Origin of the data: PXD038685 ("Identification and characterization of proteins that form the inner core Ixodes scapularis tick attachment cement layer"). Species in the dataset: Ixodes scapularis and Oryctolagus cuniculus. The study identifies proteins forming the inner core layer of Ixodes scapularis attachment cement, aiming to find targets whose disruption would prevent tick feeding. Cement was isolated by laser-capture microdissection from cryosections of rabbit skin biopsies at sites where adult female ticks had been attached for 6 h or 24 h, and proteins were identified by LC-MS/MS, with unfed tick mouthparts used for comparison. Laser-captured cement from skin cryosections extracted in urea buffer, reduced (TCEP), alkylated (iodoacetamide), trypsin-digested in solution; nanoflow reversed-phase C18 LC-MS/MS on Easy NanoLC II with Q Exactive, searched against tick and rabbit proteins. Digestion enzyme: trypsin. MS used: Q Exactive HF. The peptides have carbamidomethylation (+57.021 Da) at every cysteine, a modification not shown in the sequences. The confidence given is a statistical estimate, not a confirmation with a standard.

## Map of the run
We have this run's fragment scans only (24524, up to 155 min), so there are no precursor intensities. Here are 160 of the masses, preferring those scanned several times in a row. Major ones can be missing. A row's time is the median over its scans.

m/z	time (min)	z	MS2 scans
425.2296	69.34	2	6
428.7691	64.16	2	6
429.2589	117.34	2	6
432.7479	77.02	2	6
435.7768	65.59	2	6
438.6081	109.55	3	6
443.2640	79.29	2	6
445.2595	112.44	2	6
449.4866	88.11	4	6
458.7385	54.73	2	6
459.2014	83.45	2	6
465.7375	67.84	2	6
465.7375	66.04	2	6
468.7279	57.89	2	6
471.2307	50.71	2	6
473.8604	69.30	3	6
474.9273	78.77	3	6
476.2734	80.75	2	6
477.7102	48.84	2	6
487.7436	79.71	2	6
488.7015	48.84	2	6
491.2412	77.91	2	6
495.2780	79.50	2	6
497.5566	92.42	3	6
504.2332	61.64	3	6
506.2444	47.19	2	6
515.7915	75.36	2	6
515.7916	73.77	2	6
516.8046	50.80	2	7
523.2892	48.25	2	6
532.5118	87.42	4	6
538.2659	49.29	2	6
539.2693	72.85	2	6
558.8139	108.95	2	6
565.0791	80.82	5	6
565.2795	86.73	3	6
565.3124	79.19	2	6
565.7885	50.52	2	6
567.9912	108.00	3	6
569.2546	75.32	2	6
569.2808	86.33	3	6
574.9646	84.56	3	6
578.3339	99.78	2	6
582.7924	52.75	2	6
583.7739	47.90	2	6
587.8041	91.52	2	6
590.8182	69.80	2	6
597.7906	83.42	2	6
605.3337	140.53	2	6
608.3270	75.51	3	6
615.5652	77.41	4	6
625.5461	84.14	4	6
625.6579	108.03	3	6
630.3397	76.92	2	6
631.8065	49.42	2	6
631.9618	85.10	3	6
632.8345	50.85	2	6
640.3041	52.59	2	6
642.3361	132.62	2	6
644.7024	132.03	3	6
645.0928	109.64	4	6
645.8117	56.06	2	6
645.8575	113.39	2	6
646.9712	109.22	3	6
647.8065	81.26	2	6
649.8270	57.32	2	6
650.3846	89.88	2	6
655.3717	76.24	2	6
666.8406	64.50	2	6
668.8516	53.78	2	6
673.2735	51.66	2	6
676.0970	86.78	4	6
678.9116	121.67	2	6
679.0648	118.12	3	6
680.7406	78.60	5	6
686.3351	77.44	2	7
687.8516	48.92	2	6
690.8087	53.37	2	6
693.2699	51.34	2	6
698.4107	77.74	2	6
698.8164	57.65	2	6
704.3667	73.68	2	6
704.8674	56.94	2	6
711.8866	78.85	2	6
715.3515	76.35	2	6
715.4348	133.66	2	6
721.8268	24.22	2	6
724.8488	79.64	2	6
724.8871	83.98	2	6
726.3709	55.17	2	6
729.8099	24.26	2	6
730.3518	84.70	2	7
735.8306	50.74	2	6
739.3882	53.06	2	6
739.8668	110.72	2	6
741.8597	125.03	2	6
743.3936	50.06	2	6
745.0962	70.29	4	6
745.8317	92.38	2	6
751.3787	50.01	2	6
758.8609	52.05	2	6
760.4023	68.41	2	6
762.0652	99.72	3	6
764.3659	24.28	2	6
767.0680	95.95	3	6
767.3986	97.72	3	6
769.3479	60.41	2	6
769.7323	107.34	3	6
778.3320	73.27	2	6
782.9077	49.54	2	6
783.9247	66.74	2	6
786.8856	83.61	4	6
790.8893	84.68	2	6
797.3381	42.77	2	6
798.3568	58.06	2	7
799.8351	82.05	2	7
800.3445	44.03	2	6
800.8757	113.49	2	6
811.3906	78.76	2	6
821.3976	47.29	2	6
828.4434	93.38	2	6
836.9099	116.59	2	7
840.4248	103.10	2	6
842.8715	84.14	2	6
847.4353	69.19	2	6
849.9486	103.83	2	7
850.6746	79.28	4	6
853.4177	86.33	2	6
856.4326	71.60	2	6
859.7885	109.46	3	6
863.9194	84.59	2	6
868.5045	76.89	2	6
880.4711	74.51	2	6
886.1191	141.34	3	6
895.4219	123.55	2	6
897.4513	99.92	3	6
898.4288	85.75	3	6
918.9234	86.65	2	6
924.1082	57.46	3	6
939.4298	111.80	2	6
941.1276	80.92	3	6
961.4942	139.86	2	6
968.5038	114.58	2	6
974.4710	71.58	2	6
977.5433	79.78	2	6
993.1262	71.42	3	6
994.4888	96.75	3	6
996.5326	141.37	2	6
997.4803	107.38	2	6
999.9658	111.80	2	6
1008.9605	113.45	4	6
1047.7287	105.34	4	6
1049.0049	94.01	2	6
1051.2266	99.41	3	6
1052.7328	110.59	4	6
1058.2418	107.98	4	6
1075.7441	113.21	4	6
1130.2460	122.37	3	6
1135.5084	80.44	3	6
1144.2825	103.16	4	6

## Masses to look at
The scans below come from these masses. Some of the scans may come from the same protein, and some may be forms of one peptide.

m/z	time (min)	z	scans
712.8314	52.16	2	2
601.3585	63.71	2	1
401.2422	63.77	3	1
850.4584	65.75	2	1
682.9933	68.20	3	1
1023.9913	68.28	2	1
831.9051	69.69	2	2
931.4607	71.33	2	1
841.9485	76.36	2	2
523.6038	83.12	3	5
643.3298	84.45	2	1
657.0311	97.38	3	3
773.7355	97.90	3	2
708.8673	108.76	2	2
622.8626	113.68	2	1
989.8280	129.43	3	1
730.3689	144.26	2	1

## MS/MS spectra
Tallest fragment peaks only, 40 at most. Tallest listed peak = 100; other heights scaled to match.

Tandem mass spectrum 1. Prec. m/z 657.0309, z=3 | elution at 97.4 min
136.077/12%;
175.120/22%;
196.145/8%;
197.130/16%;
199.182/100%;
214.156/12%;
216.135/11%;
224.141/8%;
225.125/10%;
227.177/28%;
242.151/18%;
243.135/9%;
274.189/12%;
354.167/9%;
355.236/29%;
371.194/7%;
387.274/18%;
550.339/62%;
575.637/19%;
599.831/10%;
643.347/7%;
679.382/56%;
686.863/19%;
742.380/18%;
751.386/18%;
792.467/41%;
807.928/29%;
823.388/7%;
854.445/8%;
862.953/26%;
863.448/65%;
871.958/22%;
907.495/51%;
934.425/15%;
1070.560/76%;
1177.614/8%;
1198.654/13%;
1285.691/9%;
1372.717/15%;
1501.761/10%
Likeliest peptide: LLQLEDVVRALEAAADSR
Match probability: 65%
Identified fragments: 199.182 = a(2); 863.448 = y(16)-17^2; 807.928 = y(15)^2; 355.236 = b(3); 227.177 = b(2); 862.953 = y(16)-18^2; 871.958 = y(16)^2; 175.120 = y(1); 686.863 = y(13)^2; 242.151 = internal LQ; 751.386 = y(14)^2; 742.380 = y(14)-18^2; 1372.717 = y(13); 214.156 = internal LQ-28; 225.125 = internal LE-18; 1501.761 = y(14); 243.135 = internal LE; 371.194 = internal QLE

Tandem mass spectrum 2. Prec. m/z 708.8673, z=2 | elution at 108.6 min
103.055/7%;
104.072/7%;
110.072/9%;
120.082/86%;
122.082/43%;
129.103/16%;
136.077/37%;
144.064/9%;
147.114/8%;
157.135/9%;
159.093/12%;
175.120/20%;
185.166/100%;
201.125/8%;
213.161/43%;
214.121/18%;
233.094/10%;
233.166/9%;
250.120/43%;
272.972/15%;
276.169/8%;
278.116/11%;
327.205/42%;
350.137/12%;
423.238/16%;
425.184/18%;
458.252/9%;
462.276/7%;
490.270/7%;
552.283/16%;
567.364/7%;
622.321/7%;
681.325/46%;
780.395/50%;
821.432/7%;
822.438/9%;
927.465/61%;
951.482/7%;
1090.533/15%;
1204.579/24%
Likeliest peptide: LVNYFVEEFTR
Match probability: 99%
Identified fragments: 185.166 = a(2); 120.082 = imm. F; 927.465 = y(7); 780.395 = y(6); 681.325 = y(5); 250.120 = internal NY-28; 213.161 = b(2); 327.205 = b(3); 136.077 = imm. Y; 1204.579 = y(9); 175.120 = y(1); 425.184 = internal NYF; 214.121 = internal VN; 552.283 = y(4); 423.238 = y(3); 1090.533 = y(8); 278.116 = internal NY; 276.169 = y(2); 462.276 = a(4); 490.270 = b(4)

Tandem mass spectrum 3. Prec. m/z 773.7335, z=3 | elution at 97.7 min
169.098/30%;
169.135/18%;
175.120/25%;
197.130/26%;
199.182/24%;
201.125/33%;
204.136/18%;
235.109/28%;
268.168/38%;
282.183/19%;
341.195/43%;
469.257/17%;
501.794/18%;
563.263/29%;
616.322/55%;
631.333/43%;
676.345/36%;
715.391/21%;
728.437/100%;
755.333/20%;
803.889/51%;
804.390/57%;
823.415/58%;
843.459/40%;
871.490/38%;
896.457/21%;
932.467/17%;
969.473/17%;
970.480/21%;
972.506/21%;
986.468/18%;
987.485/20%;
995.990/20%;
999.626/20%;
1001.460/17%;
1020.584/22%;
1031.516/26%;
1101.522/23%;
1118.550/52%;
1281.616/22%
Likeliest peptide: VPAIGIDLGTTYSCVGVFQHGK
Match probability: 99%
Identified fragments: 616.322 = y(5); 1118.550 = y(10); 341.195 = y(3); 268.168 = b(3); 871.490 = y(8); 1031.516 = y(9); 197.130 = b(2); 1101.522 = y(10)-17; 1020.584 = b(11)-18; 1281.616 = y(11); 715.391 = y(6); 282.183 = internal PAI; 204.136 = y(2); 169.135 = a(2); 469.257 = y(4); 932.467 = y(17)-18^2
Probable co-eluting peptide: NRYELFYDDEEDPTELLR (3+, m/z 773.03): 175.120 = y(1); 563.263 = b(4); 676.345 = b(5); 728.437 = y(6); 823.415 = b(6); 843.459 = y(7); 972.506 = y(8)

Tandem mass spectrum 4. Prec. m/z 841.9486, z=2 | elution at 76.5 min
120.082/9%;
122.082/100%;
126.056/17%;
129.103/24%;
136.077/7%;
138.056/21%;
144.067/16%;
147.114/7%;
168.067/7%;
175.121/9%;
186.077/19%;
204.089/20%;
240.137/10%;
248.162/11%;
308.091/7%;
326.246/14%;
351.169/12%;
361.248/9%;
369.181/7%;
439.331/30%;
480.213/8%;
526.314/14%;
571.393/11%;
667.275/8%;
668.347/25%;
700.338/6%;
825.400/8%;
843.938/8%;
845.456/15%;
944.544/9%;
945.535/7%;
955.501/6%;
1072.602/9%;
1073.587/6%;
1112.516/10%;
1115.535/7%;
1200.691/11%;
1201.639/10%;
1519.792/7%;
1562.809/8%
Likeliest peptide: [Gln->pyro-Glu]-QKELEQVCNPIITK
Match probability: 99%
Identified fragments: 129.103 = y(1)-18; 845.456 = y(7); 351.169 = b(3)-18; 248.162 = y(2); 571.393 = y(5); 240.137 = b(2); 1112.516 = b(9); 1201.639 = y(10); 944.544 = y(8); 1072.602 = y(9); 361.248 = y(3); 147.114 = y(1); 369.181 = b(3)

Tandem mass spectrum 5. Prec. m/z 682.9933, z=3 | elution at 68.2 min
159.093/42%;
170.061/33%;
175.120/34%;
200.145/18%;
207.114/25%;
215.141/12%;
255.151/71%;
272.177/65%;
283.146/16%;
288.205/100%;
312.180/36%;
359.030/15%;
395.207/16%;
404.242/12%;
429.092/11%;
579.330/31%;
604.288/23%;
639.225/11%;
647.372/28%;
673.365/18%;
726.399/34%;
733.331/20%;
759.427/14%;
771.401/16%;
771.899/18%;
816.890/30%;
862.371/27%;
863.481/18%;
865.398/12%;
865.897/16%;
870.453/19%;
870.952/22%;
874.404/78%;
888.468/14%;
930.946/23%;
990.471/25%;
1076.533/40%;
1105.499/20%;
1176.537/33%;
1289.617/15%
Likeliest peptide: WLDTNQLADKEEYEHR
Match probability: 99%
Identified fragments: 874.404 = y(14)^2; 272.177 = a(2); 159.093 = imm. W; 312.180 = y(2); 175.120 = y(1); 1176.537 = y(9); 816.890 = y(13)^2; 862.371 = y(6); 990.471 = y(7); 930.946 = y(15)^2; 604.288 = y(4); 1105.499 = y(8); 733.331 = y(5); 865.897 = y(14)-17^2; 1289.617 = y(10); 865.398 = y(14)-18^2

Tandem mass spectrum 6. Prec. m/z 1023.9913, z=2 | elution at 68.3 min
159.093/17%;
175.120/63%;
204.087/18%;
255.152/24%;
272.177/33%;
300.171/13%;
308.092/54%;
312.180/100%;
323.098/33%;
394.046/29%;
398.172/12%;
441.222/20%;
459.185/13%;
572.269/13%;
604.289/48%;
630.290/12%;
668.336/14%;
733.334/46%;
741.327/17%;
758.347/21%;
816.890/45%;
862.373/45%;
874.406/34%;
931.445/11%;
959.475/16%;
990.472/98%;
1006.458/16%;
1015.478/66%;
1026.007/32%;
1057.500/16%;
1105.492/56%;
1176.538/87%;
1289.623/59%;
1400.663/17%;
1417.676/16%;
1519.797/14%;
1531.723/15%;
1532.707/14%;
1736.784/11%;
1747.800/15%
Same neutral mass as scan 5, at another charge and at about the same time. Shared peaks include scan 5's y(5), y(6), y(7), y(8), y(9), y(10), y(13)^2 and y(14)^2.
Likeliest peptide: WLDTNQLADKEEYEHR
Match probability: 99%
Identified fragments: 312.180 = y(2); 990.472 = y(7); 1176.538 = y(9); 1015.478 = precursor-17^2; 175.120 = y(1); 1289.623 = y(10); 1105.492 = y(8); 604.289 = y(4); 733.334 = y(5); 816.890 = y(13)^2; 862.373 = y(6); 874.406 = y(14)^2; 272.177 = a(2); 758.347 = b(6); 441.222 = y(3); 1400.663 = y(11)-17; 741.327 = b(6)-17; 159.093 = imm. W; 1057.500 = b(9); 1417.676 = y(11); 1747.800 = y(14); 1531.723 = y(12); 300.171 = b(2); 459.185 = internal DTNQ; 630.290 = b(5)

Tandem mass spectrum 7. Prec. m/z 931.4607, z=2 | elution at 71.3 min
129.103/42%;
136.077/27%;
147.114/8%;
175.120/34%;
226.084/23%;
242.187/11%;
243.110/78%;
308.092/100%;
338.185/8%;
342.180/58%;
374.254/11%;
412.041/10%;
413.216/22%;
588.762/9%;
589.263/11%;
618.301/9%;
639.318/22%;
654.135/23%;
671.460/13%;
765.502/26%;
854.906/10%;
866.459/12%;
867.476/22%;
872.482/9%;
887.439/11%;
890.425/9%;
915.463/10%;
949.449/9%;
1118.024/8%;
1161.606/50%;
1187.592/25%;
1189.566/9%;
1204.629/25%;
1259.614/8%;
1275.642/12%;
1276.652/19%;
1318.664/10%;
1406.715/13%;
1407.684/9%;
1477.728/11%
Likeliest peptide: no reliable match

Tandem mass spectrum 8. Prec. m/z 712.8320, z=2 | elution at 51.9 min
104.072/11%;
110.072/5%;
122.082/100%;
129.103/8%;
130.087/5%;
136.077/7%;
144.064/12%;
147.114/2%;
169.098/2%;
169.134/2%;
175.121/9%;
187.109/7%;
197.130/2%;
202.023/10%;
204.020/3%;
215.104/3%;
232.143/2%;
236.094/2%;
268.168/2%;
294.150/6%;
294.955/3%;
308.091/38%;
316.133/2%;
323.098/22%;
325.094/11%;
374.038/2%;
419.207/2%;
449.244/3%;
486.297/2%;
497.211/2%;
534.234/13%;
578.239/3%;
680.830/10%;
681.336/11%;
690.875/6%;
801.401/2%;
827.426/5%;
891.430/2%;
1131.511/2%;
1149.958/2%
Likeliest peptide: RFDDPAVQSDM[Oxidation]K
Match probability: 90%
Identified fragments: 534.234 = b(4); 681.336 = precursor-64^2 isotope; 680.830 = precursor-64^2; 129.103 = y(1)-18; 294.150 = y(2); 827.426 = y(8)-64; 130.087 = y(1)-17; 147.114 = y(1); 801.401 = b(7); 1131.511 = b(10); 891.430 = y(8); 419.207 = b(3)

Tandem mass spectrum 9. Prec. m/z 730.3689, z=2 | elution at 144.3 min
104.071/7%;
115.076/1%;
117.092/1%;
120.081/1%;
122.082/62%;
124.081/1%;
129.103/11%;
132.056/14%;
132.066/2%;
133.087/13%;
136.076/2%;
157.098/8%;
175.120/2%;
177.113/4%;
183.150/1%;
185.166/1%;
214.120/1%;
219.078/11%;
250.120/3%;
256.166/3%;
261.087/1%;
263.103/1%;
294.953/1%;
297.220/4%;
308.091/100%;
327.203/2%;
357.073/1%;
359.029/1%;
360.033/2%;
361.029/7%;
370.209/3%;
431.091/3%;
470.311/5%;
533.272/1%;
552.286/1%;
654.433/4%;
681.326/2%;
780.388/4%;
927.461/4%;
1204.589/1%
Likeliest peptide: [Carbamyl]-LVNYFVEEFTR
Match probability: 40%
Identified fragments: 129.103 = a(1); 157.098 = b(1); 927.461 = y(7); 780.388 = y(6); 370.209 = b(3); 256.166 = b(2); 175.120 = y(1); 136.076 = imm. Y; 681.326 = y(5); 533.272 = b(4); 552.286 = y(4); 120.081 = imm. F

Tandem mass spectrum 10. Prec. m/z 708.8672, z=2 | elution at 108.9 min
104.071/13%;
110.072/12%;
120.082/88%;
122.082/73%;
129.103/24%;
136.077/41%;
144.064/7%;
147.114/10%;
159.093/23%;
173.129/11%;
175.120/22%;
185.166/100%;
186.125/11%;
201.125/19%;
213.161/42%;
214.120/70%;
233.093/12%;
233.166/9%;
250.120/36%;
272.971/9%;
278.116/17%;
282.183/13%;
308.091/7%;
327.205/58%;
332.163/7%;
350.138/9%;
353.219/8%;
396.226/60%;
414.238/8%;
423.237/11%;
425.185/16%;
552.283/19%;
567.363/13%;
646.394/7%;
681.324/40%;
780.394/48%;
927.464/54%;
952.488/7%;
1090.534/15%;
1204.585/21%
The same precursor as scan 2 and at about the same time. The peaks in common include scan 2's b(3), y(1), y(3), y(4), y(5), y(6), y(7) and y(8).
Likeliest peptide: LVNYFVEEFTR
Match probability: 99%
Identified fragments: 185.166 = a(2); 120.082 = imm. F; 214.120 = internal VN; 327.205 = b(3); 927.464 = y(7); 780.394 = y(6); 213.161 = b(2); 136.077 = imm. Y; 681.324 = y(5); 250.120 = internal NY-28; 175.120 = y(1); 552.283 = y(4); 278.116 = internal NY; 425.185 = internal NYF; 1090.534 = y(8); 423.237 = y(3); 186.125 = internal VN-28; 332.163 = y(5)-18^2

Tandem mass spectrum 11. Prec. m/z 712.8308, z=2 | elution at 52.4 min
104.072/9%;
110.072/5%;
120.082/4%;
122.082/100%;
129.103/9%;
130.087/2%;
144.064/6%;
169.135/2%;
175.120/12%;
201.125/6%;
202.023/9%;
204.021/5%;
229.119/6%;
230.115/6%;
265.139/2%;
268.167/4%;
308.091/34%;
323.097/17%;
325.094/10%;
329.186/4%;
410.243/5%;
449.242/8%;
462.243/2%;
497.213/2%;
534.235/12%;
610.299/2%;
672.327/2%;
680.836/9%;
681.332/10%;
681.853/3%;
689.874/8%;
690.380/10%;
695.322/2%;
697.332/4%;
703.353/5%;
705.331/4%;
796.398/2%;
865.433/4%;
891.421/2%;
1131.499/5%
Same precursor as scan 8. The peaks in common include that scan's b(4), b(10) and y(8).
Likeliest peptide: RFDDPAVQSDM[Oxidation]K
Match probability: 60%
Identified fragments: 534.235 = b(4); 129.103 = y(1)-18; 1131.499 = b(10); 705.331 = y(6)-18; 120.082 = imm. F; 130.087 = y(1)-17; 891.421 = y(8)

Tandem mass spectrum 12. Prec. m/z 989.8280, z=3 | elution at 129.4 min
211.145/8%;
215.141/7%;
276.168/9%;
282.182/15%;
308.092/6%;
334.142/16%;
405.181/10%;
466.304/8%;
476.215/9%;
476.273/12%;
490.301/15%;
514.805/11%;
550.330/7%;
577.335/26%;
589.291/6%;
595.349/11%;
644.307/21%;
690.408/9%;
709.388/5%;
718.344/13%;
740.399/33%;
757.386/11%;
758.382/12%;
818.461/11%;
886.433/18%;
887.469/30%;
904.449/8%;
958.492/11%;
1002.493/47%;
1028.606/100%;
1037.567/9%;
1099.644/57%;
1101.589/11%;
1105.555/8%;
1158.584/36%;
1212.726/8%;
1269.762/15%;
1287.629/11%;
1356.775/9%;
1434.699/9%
Likeliest peptide: TLSSSTQASIEIDSLFEGVDFYSTITR
Match probability: 90%
Identified fragments: 1002.493 = y(8); 1158.584 = y(10); 740.399 = y(6); 887.469 = y(7); 577.335 = y(5); 334.142 = internal FEG; 490.301 = y(4); 758.382 = b(8)-18; 1287.629 = y(11); 958.492 = b(10)-18; 276.168 = y(2); 1434.699 = y(12); 1105.555 = b(11); 215.141 = b(2)
Probable co-eluting peptide: AFADALESVPLALAENSGLAPIQTLTEVK (3+, m/z 990.21): 405.181 = b(4); 476.215 = b(5); 476.273 = y(4); 690.408 = y(6); 718.344 = b(7); 818.461 = y(7); 904.449 = b(9); 1028.606 = y(9); 1099.644 = y(10); 1212.726 = y(11); 1356.775 = y(13)

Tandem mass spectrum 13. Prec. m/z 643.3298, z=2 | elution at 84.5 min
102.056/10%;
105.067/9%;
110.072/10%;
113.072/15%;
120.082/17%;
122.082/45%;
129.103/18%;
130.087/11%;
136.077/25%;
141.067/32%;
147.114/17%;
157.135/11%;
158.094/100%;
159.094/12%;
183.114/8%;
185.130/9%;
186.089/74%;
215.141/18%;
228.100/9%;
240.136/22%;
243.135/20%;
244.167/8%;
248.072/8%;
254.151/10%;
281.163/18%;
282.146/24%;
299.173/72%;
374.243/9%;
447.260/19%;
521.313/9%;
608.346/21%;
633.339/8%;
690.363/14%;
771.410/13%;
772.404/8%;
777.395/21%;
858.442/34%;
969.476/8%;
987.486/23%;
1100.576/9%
Likeliest peptide: NALESYSFNIK
Match probability: 99%
Identified fragments: 158.094 = a(2); 186.089 = b(2); 299.173 = b(3); 858.442 = y(7); 136.077 = imm. Y; 282.146 = b(3)-17; 987.486 = y(8); 608.346 = y(5); 243.135 = internal LE; 281.163 = b(3)-18; 215.141 = internal LE-28; 129.103 = y(1)-18; 147.114 = y(1); 120.082 = imm. F; 771.410 = y(6); 157.135 = internal AL-28; 130.087 = y(1)-17; 102.056 = imm. E; 1100.576 = y(9); 185.130 = internal AL; 374.243 = y(3); 521.313 = y(4); 969.476 = y(8)-18

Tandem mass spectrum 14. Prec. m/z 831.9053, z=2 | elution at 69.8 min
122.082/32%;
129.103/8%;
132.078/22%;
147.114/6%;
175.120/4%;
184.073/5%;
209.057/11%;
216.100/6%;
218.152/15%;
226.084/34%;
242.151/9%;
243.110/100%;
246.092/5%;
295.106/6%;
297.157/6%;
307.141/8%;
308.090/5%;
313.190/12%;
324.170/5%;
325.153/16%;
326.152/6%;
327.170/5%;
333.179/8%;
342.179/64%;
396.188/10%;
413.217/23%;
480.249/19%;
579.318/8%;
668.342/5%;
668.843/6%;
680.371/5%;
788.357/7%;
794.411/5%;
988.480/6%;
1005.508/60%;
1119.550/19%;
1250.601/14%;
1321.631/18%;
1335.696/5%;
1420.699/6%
Likeliest peptide: NQVAMNPNNTVFDAK
Match probability: 99%
Identified fragments: 243.110 = b(2); 342.179 = b(3); 1005.508 = y(9); 226.084 = b(2)-17; 413.217 = b(4); 1119.550 = y(10); 480.249 = y(4); 1321.631 = y(12); 325.153 = b(3)-17; 218.152 = y(2); 1250.601 = y(11); 396.188 = b(4)-17; 129.103 = y(1)-18; 333.179 = y(3); 579.318 = y(5); 1420.699 = y(13); 216.100 = internal NT; 988.480 = y(9)-17; 147.114 = y(1); 324.170 = b(3)-18; 680.371 = y(6); 794.411 = y(7); 246.092 = internal MN

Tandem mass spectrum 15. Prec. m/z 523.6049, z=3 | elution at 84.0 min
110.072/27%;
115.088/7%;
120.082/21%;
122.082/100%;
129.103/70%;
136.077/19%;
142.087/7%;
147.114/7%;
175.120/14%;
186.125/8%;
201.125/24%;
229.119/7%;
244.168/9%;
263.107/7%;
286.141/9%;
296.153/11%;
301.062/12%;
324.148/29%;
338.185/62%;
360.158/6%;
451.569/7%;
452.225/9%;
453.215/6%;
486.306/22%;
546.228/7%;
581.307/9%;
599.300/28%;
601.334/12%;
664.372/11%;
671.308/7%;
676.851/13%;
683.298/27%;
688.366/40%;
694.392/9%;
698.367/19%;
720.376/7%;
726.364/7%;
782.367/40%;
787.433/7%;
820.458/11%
Likeliest peptide: HWPFDVVSDGGKPK
Match probability: 99%
Identified fragments: 129.103 = y(1)-18; 782.367 = b(6); 688.366 = y(7); 324.148 = b(2); 110.072 = imm. H; 683.298 = b(5); 486.306 = y(5); 120.082 = imm. F; 601.334 = y(6); 296.153 = a(2); 244.168 = y(2); 147.114 = y(1); 787.433 = y(8); 360.158 = internal PFD

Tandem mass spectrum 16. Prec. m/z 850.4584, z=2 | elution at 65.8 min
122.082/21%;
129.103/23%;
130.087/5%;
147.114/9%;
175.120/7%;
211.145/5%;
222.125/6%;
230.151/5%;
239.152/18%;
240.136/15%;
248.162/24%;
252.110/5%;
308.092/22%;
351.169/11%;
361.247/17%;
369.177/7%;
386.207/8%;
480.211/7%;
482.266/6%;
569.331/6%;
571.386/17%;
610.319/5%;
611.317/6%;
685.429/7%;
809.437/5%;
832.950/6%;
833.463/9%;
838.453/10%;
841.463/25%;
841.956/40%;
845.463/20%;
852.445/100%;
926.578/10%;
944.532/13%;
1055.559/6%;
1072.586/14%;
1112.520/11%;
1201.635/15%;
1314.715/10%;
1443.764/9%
Compared with scan 4, the neutral mass is about 17.02 Da heavier. Shared peaks include that scan's y(1), y(2), y(3), y(5), y(7), y(8), y(9) and y(10). Moved by the same mass: scan 4's b(3) to 386.207.
Likeliest peptide: QKELEQVCNPIITK
Match probability: 99%
Identified fragments: 841.956 = precursor-17^2; 841.463 = precursor-18^2; 248.162 = y(2); 129.103 = y(1)-18; 845.463 = y(7); 239.152 = b(2)-18; 361.247 = y(3); 571.386 = y(5); 240.136 = b(2)-17; 1201.635 = y(10); 1072.586 = y(9); 944.532 = y(8); 1112.520 = b(9)-17; 1314.715 = y(11); 147.114 = y(1); 1443.764 = y(12); 386.207 = b(3); 369.177 = b(3)-17; 685.429 = y(6); 482.266 = b(4)-17; 1055.559 = y(9)-17; 610.319 = b(5)-18; 130.087 = y(1)-17; 211.145 = internal PI; 230.151 = y(2)-18

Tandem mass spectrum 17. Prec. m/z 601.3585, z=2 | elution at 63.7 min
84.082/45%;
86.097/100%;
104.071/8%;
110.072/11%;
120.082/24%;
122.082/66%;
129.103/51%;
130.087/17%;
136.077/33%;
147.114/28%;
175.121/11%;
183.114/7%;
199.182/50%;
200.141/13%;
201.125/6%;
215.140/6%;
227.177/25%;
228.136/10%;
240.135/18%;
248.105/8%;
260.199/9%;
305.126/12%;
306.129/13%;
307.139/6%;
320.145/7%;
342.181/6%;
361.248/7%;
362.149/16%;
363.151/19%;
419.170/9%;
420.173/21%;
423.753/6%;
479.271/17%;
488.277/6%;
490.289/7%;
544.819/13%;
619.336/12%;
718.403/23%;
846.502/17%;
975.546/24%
Likeliest peptide: ILEKVEETIK
Match probability: 99%
Identified fragments: 86.097 = imm. L/I; 129.103 = y(1)-18; 199.182 = a(2); 84.082 = imm. K-17; 147.114 = y(1); 227.177 = b(2); 975.546 = y(8); 718.403 = y(6); 846.502 = y(7); 479.271 = y(8)-18^2; 130.087 = y(1)-17; 544.819 = y(9)^2; 619.336 = y(5); 260.199 = y(2); 490.289 = y(4); 361.248 = y(3); 423.753 = y(7)^2; 215.140 = internal TI; 488.277 = y(8)^2

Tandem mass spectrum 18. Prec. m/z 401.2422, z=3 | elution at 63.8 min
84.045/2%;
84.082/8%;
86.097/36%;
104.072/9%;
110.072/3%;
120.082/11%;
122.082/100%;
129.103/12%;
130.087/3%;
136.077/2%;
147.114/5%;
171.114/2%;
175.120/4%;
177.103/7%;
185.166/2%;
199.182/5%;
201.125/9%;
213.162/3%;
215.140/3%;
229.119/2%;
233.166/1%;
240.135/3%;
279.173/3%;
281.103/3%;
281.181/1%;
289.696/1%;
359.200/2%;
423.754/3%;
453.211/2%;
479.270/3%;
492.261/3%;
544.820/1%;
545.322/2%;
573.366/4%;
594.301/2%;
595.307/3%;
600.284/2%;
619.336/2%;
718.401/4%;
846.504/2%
Same neutral mass as scan 17, in a different charge state and at about the same time. Recurring here: that scan's y(1), y(5), y(6), y(7), y(7)^2 and y(9)^2.
Likeliest peptide: ILEKVEETIK
Match probability: 99%
Identified fragments: 86.097 = imm. L/I; 129.103 = y(1)-18; 84.082 = imm. K-17; 147.114 = y(1); 199.182 = a(2); 718.401 = y(6); 423.754 = y(7)^2; 130.087 = y(1)-17; 479.270 = y(8)-18^2; 619.336 = y(5); 545.322 = y(9)^2 isotope; 846.504 = y(7); 84.045 = imm. E-18; 544.820 = y(9)^2

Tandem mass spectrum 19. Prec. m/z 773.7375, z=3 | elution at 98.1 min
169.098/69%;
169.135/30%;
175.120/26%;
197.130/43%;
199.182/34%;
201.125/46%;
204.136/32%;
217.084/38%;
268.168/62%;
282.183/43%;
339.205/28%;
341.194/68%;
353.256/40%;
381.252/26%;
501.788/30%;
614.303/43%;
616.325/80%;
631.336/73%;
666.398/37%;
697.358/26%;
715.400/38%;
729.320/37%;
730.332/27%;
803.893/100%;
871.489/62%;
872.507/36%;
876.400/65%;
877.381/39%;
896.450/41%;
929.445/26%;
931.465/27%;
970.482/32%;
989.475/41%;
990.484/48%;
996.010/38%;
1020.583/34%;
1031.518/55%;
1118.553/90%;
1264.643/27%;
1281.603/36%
Same precursor as scan 3 and at about the same time. Shared peaks include that scan's y(2), y(3), y(5), y(6), y(8), y(9), y(10) and y(11).
Likeliest peptide: VPAIGIDLGTTYSCVGVFQHGK
Match probability: 98%
Identified fragments: 1118.553 = y(10); 616.325 = y(5); 169.098 = internal PA; 341.194 = y(3); 876.400 = y(16)-17^2; 871.489 = y(8); 268.168 = b(3); 1031.518 = y(9); 282.183 = internal PAI; 197.130 = b(2); 353.256 = a(4); 715.400 = y(6); 666.398 = b(7); 1281.603 = y(11); 1020.583 = b(11)-18; 204.136 = y(2); 169.135 = a(2); 339.205 = internal PAIG; 381.252 = b(4)

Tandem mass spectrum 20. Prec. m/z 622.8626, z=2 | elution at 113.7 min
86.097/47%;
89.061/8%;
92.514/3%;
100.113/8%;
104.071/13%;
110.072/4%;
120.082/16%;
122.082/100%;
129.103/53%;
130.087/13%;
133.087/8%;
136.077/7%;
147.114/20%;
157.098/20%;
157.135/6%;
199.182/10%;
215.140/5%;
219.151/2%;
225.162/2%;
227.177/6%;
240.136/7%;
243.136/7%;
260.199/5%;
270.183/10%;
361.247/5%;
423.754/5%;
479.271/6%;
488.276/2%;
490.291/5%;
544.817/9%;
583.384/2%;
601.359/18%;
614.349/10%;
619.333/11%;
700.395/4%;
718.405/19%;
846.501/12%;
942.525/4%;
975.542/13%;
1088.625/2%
Compared with scan 18, the neutral mass is about 43.01 Da heavier. Recurring here: scan 18's y(1), y(5), y(6), y(7), y(7)^2 and y(9)^2.
Likeliest peptide: [Carbamyl]-ILEKVEETIK
Match probability: 90%
Identified fragments: 129.103 = a(1); 86.097 = imm. L/I; 147.114 = y(1); 157.098 = b(1); 718.405 = y(6); 975.542 = y(8); 130.087 = y(1)-17; 846.501 = y(7); 619.333 = y(5); 614.349 = precursor-17^2; 270.183 = b(2); 544.817 = y(9)^2; 243.136 = internal LE; 479.271 = y(8)-18^2; 260.199 = y(2); 490.291 = y(4); 215.140 = internal TI; 423.754 = y(7)^2; 361.247 = y(3); 700.395 = y(6)-18; 488.276 = y(8)^2; 1088.625 = y(9)

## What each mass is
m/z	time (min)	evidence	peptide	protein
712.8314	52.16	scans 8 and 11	RFDDPAVQSDM[Oxidation]K	Heat shock 70 kDa protein cognate 4 (B7PAR6)
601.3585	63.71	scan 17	ILEKVEETIK	Heat shock 70 kDa protein cognate 4 (B7PAR6)
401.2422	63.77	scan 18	ILEKVEETIK	Heat shock 70 kDa protein cognate 4 (B7PAR6)
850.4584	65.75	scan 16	QKELEQVCNPIITK	Heat shock 70 kDa protein cognate 4 (B7PAR6)
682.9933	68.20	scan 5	WLDTNQLADKEEYEHR	Heat shock 70 kDa protein cognate 4 (B7PAR6)
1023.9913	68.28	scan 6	WLDTNQLADKEEYEHR	Heat shock 70 kDa protein cognate 4 (B7PAR6)
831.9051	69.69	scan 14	NQVAMNPNNTVFDAK	Heat shock 70 kDa protein cognate 4 (B7PAR6)
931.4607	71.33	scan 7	unlabelled	-
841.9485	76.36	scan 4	[Gln->pyro-Glu]-QKELEQVCNPIITK	Heat shock 70 kDa protein cognate 4 (B7PAR6)
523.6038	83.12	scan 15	HWPFDVVSDGGKPK	Heat shock 70 kDa protein cognate 4 (B7PAR6)
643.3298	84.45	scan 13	NALESYSFNIK	Heat shock 70 kDa protein cognate 4 (B7PAR6)
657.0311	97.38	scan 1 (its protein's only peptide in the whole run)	LLQLEDVVRALEAAADSR (uncertain)	NINL, if the peptide is right (rests on one peptide)
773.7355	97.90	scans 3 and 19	VPAIGIDLGTTYSCVGVFQHGK	Heat shock 70 kDa protein cognate 4 (B7PAR6)
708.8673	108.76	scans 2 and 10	LVNYFVEEFTR	a variant or close relative of Heat shock 70 kDa protein cognate 4 (B7PAR6)
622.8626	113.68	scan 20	[Carbamyl]-ILEKVEETIK	Heat shock 70 kDa protein cognate 4 (B7PAR6)
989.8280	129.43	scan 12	TLSSSTQASIEIDSLFEGVDFYSTITR	Heat shock 70 kDa protein cognate 4 (B7PAR6)
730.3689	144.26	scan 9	[Carbamyl]-LVNYFVEEFTR (only a guess)	a variant or close relative of Heat shock 70 kDa protein cognate 4 (B7PAR6), if the peptide is right

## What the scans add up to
- Scans 2, 3, 4, 5, 6, 8, 10, 12, 13, 14, 15, 16, 17, 18, 19 and 20: 10 peptides of Heat shock 70 kDa protein cognate 4 (8027107, B7PAR6) or of its close relatives. Scans 9 and 11 may belong here too.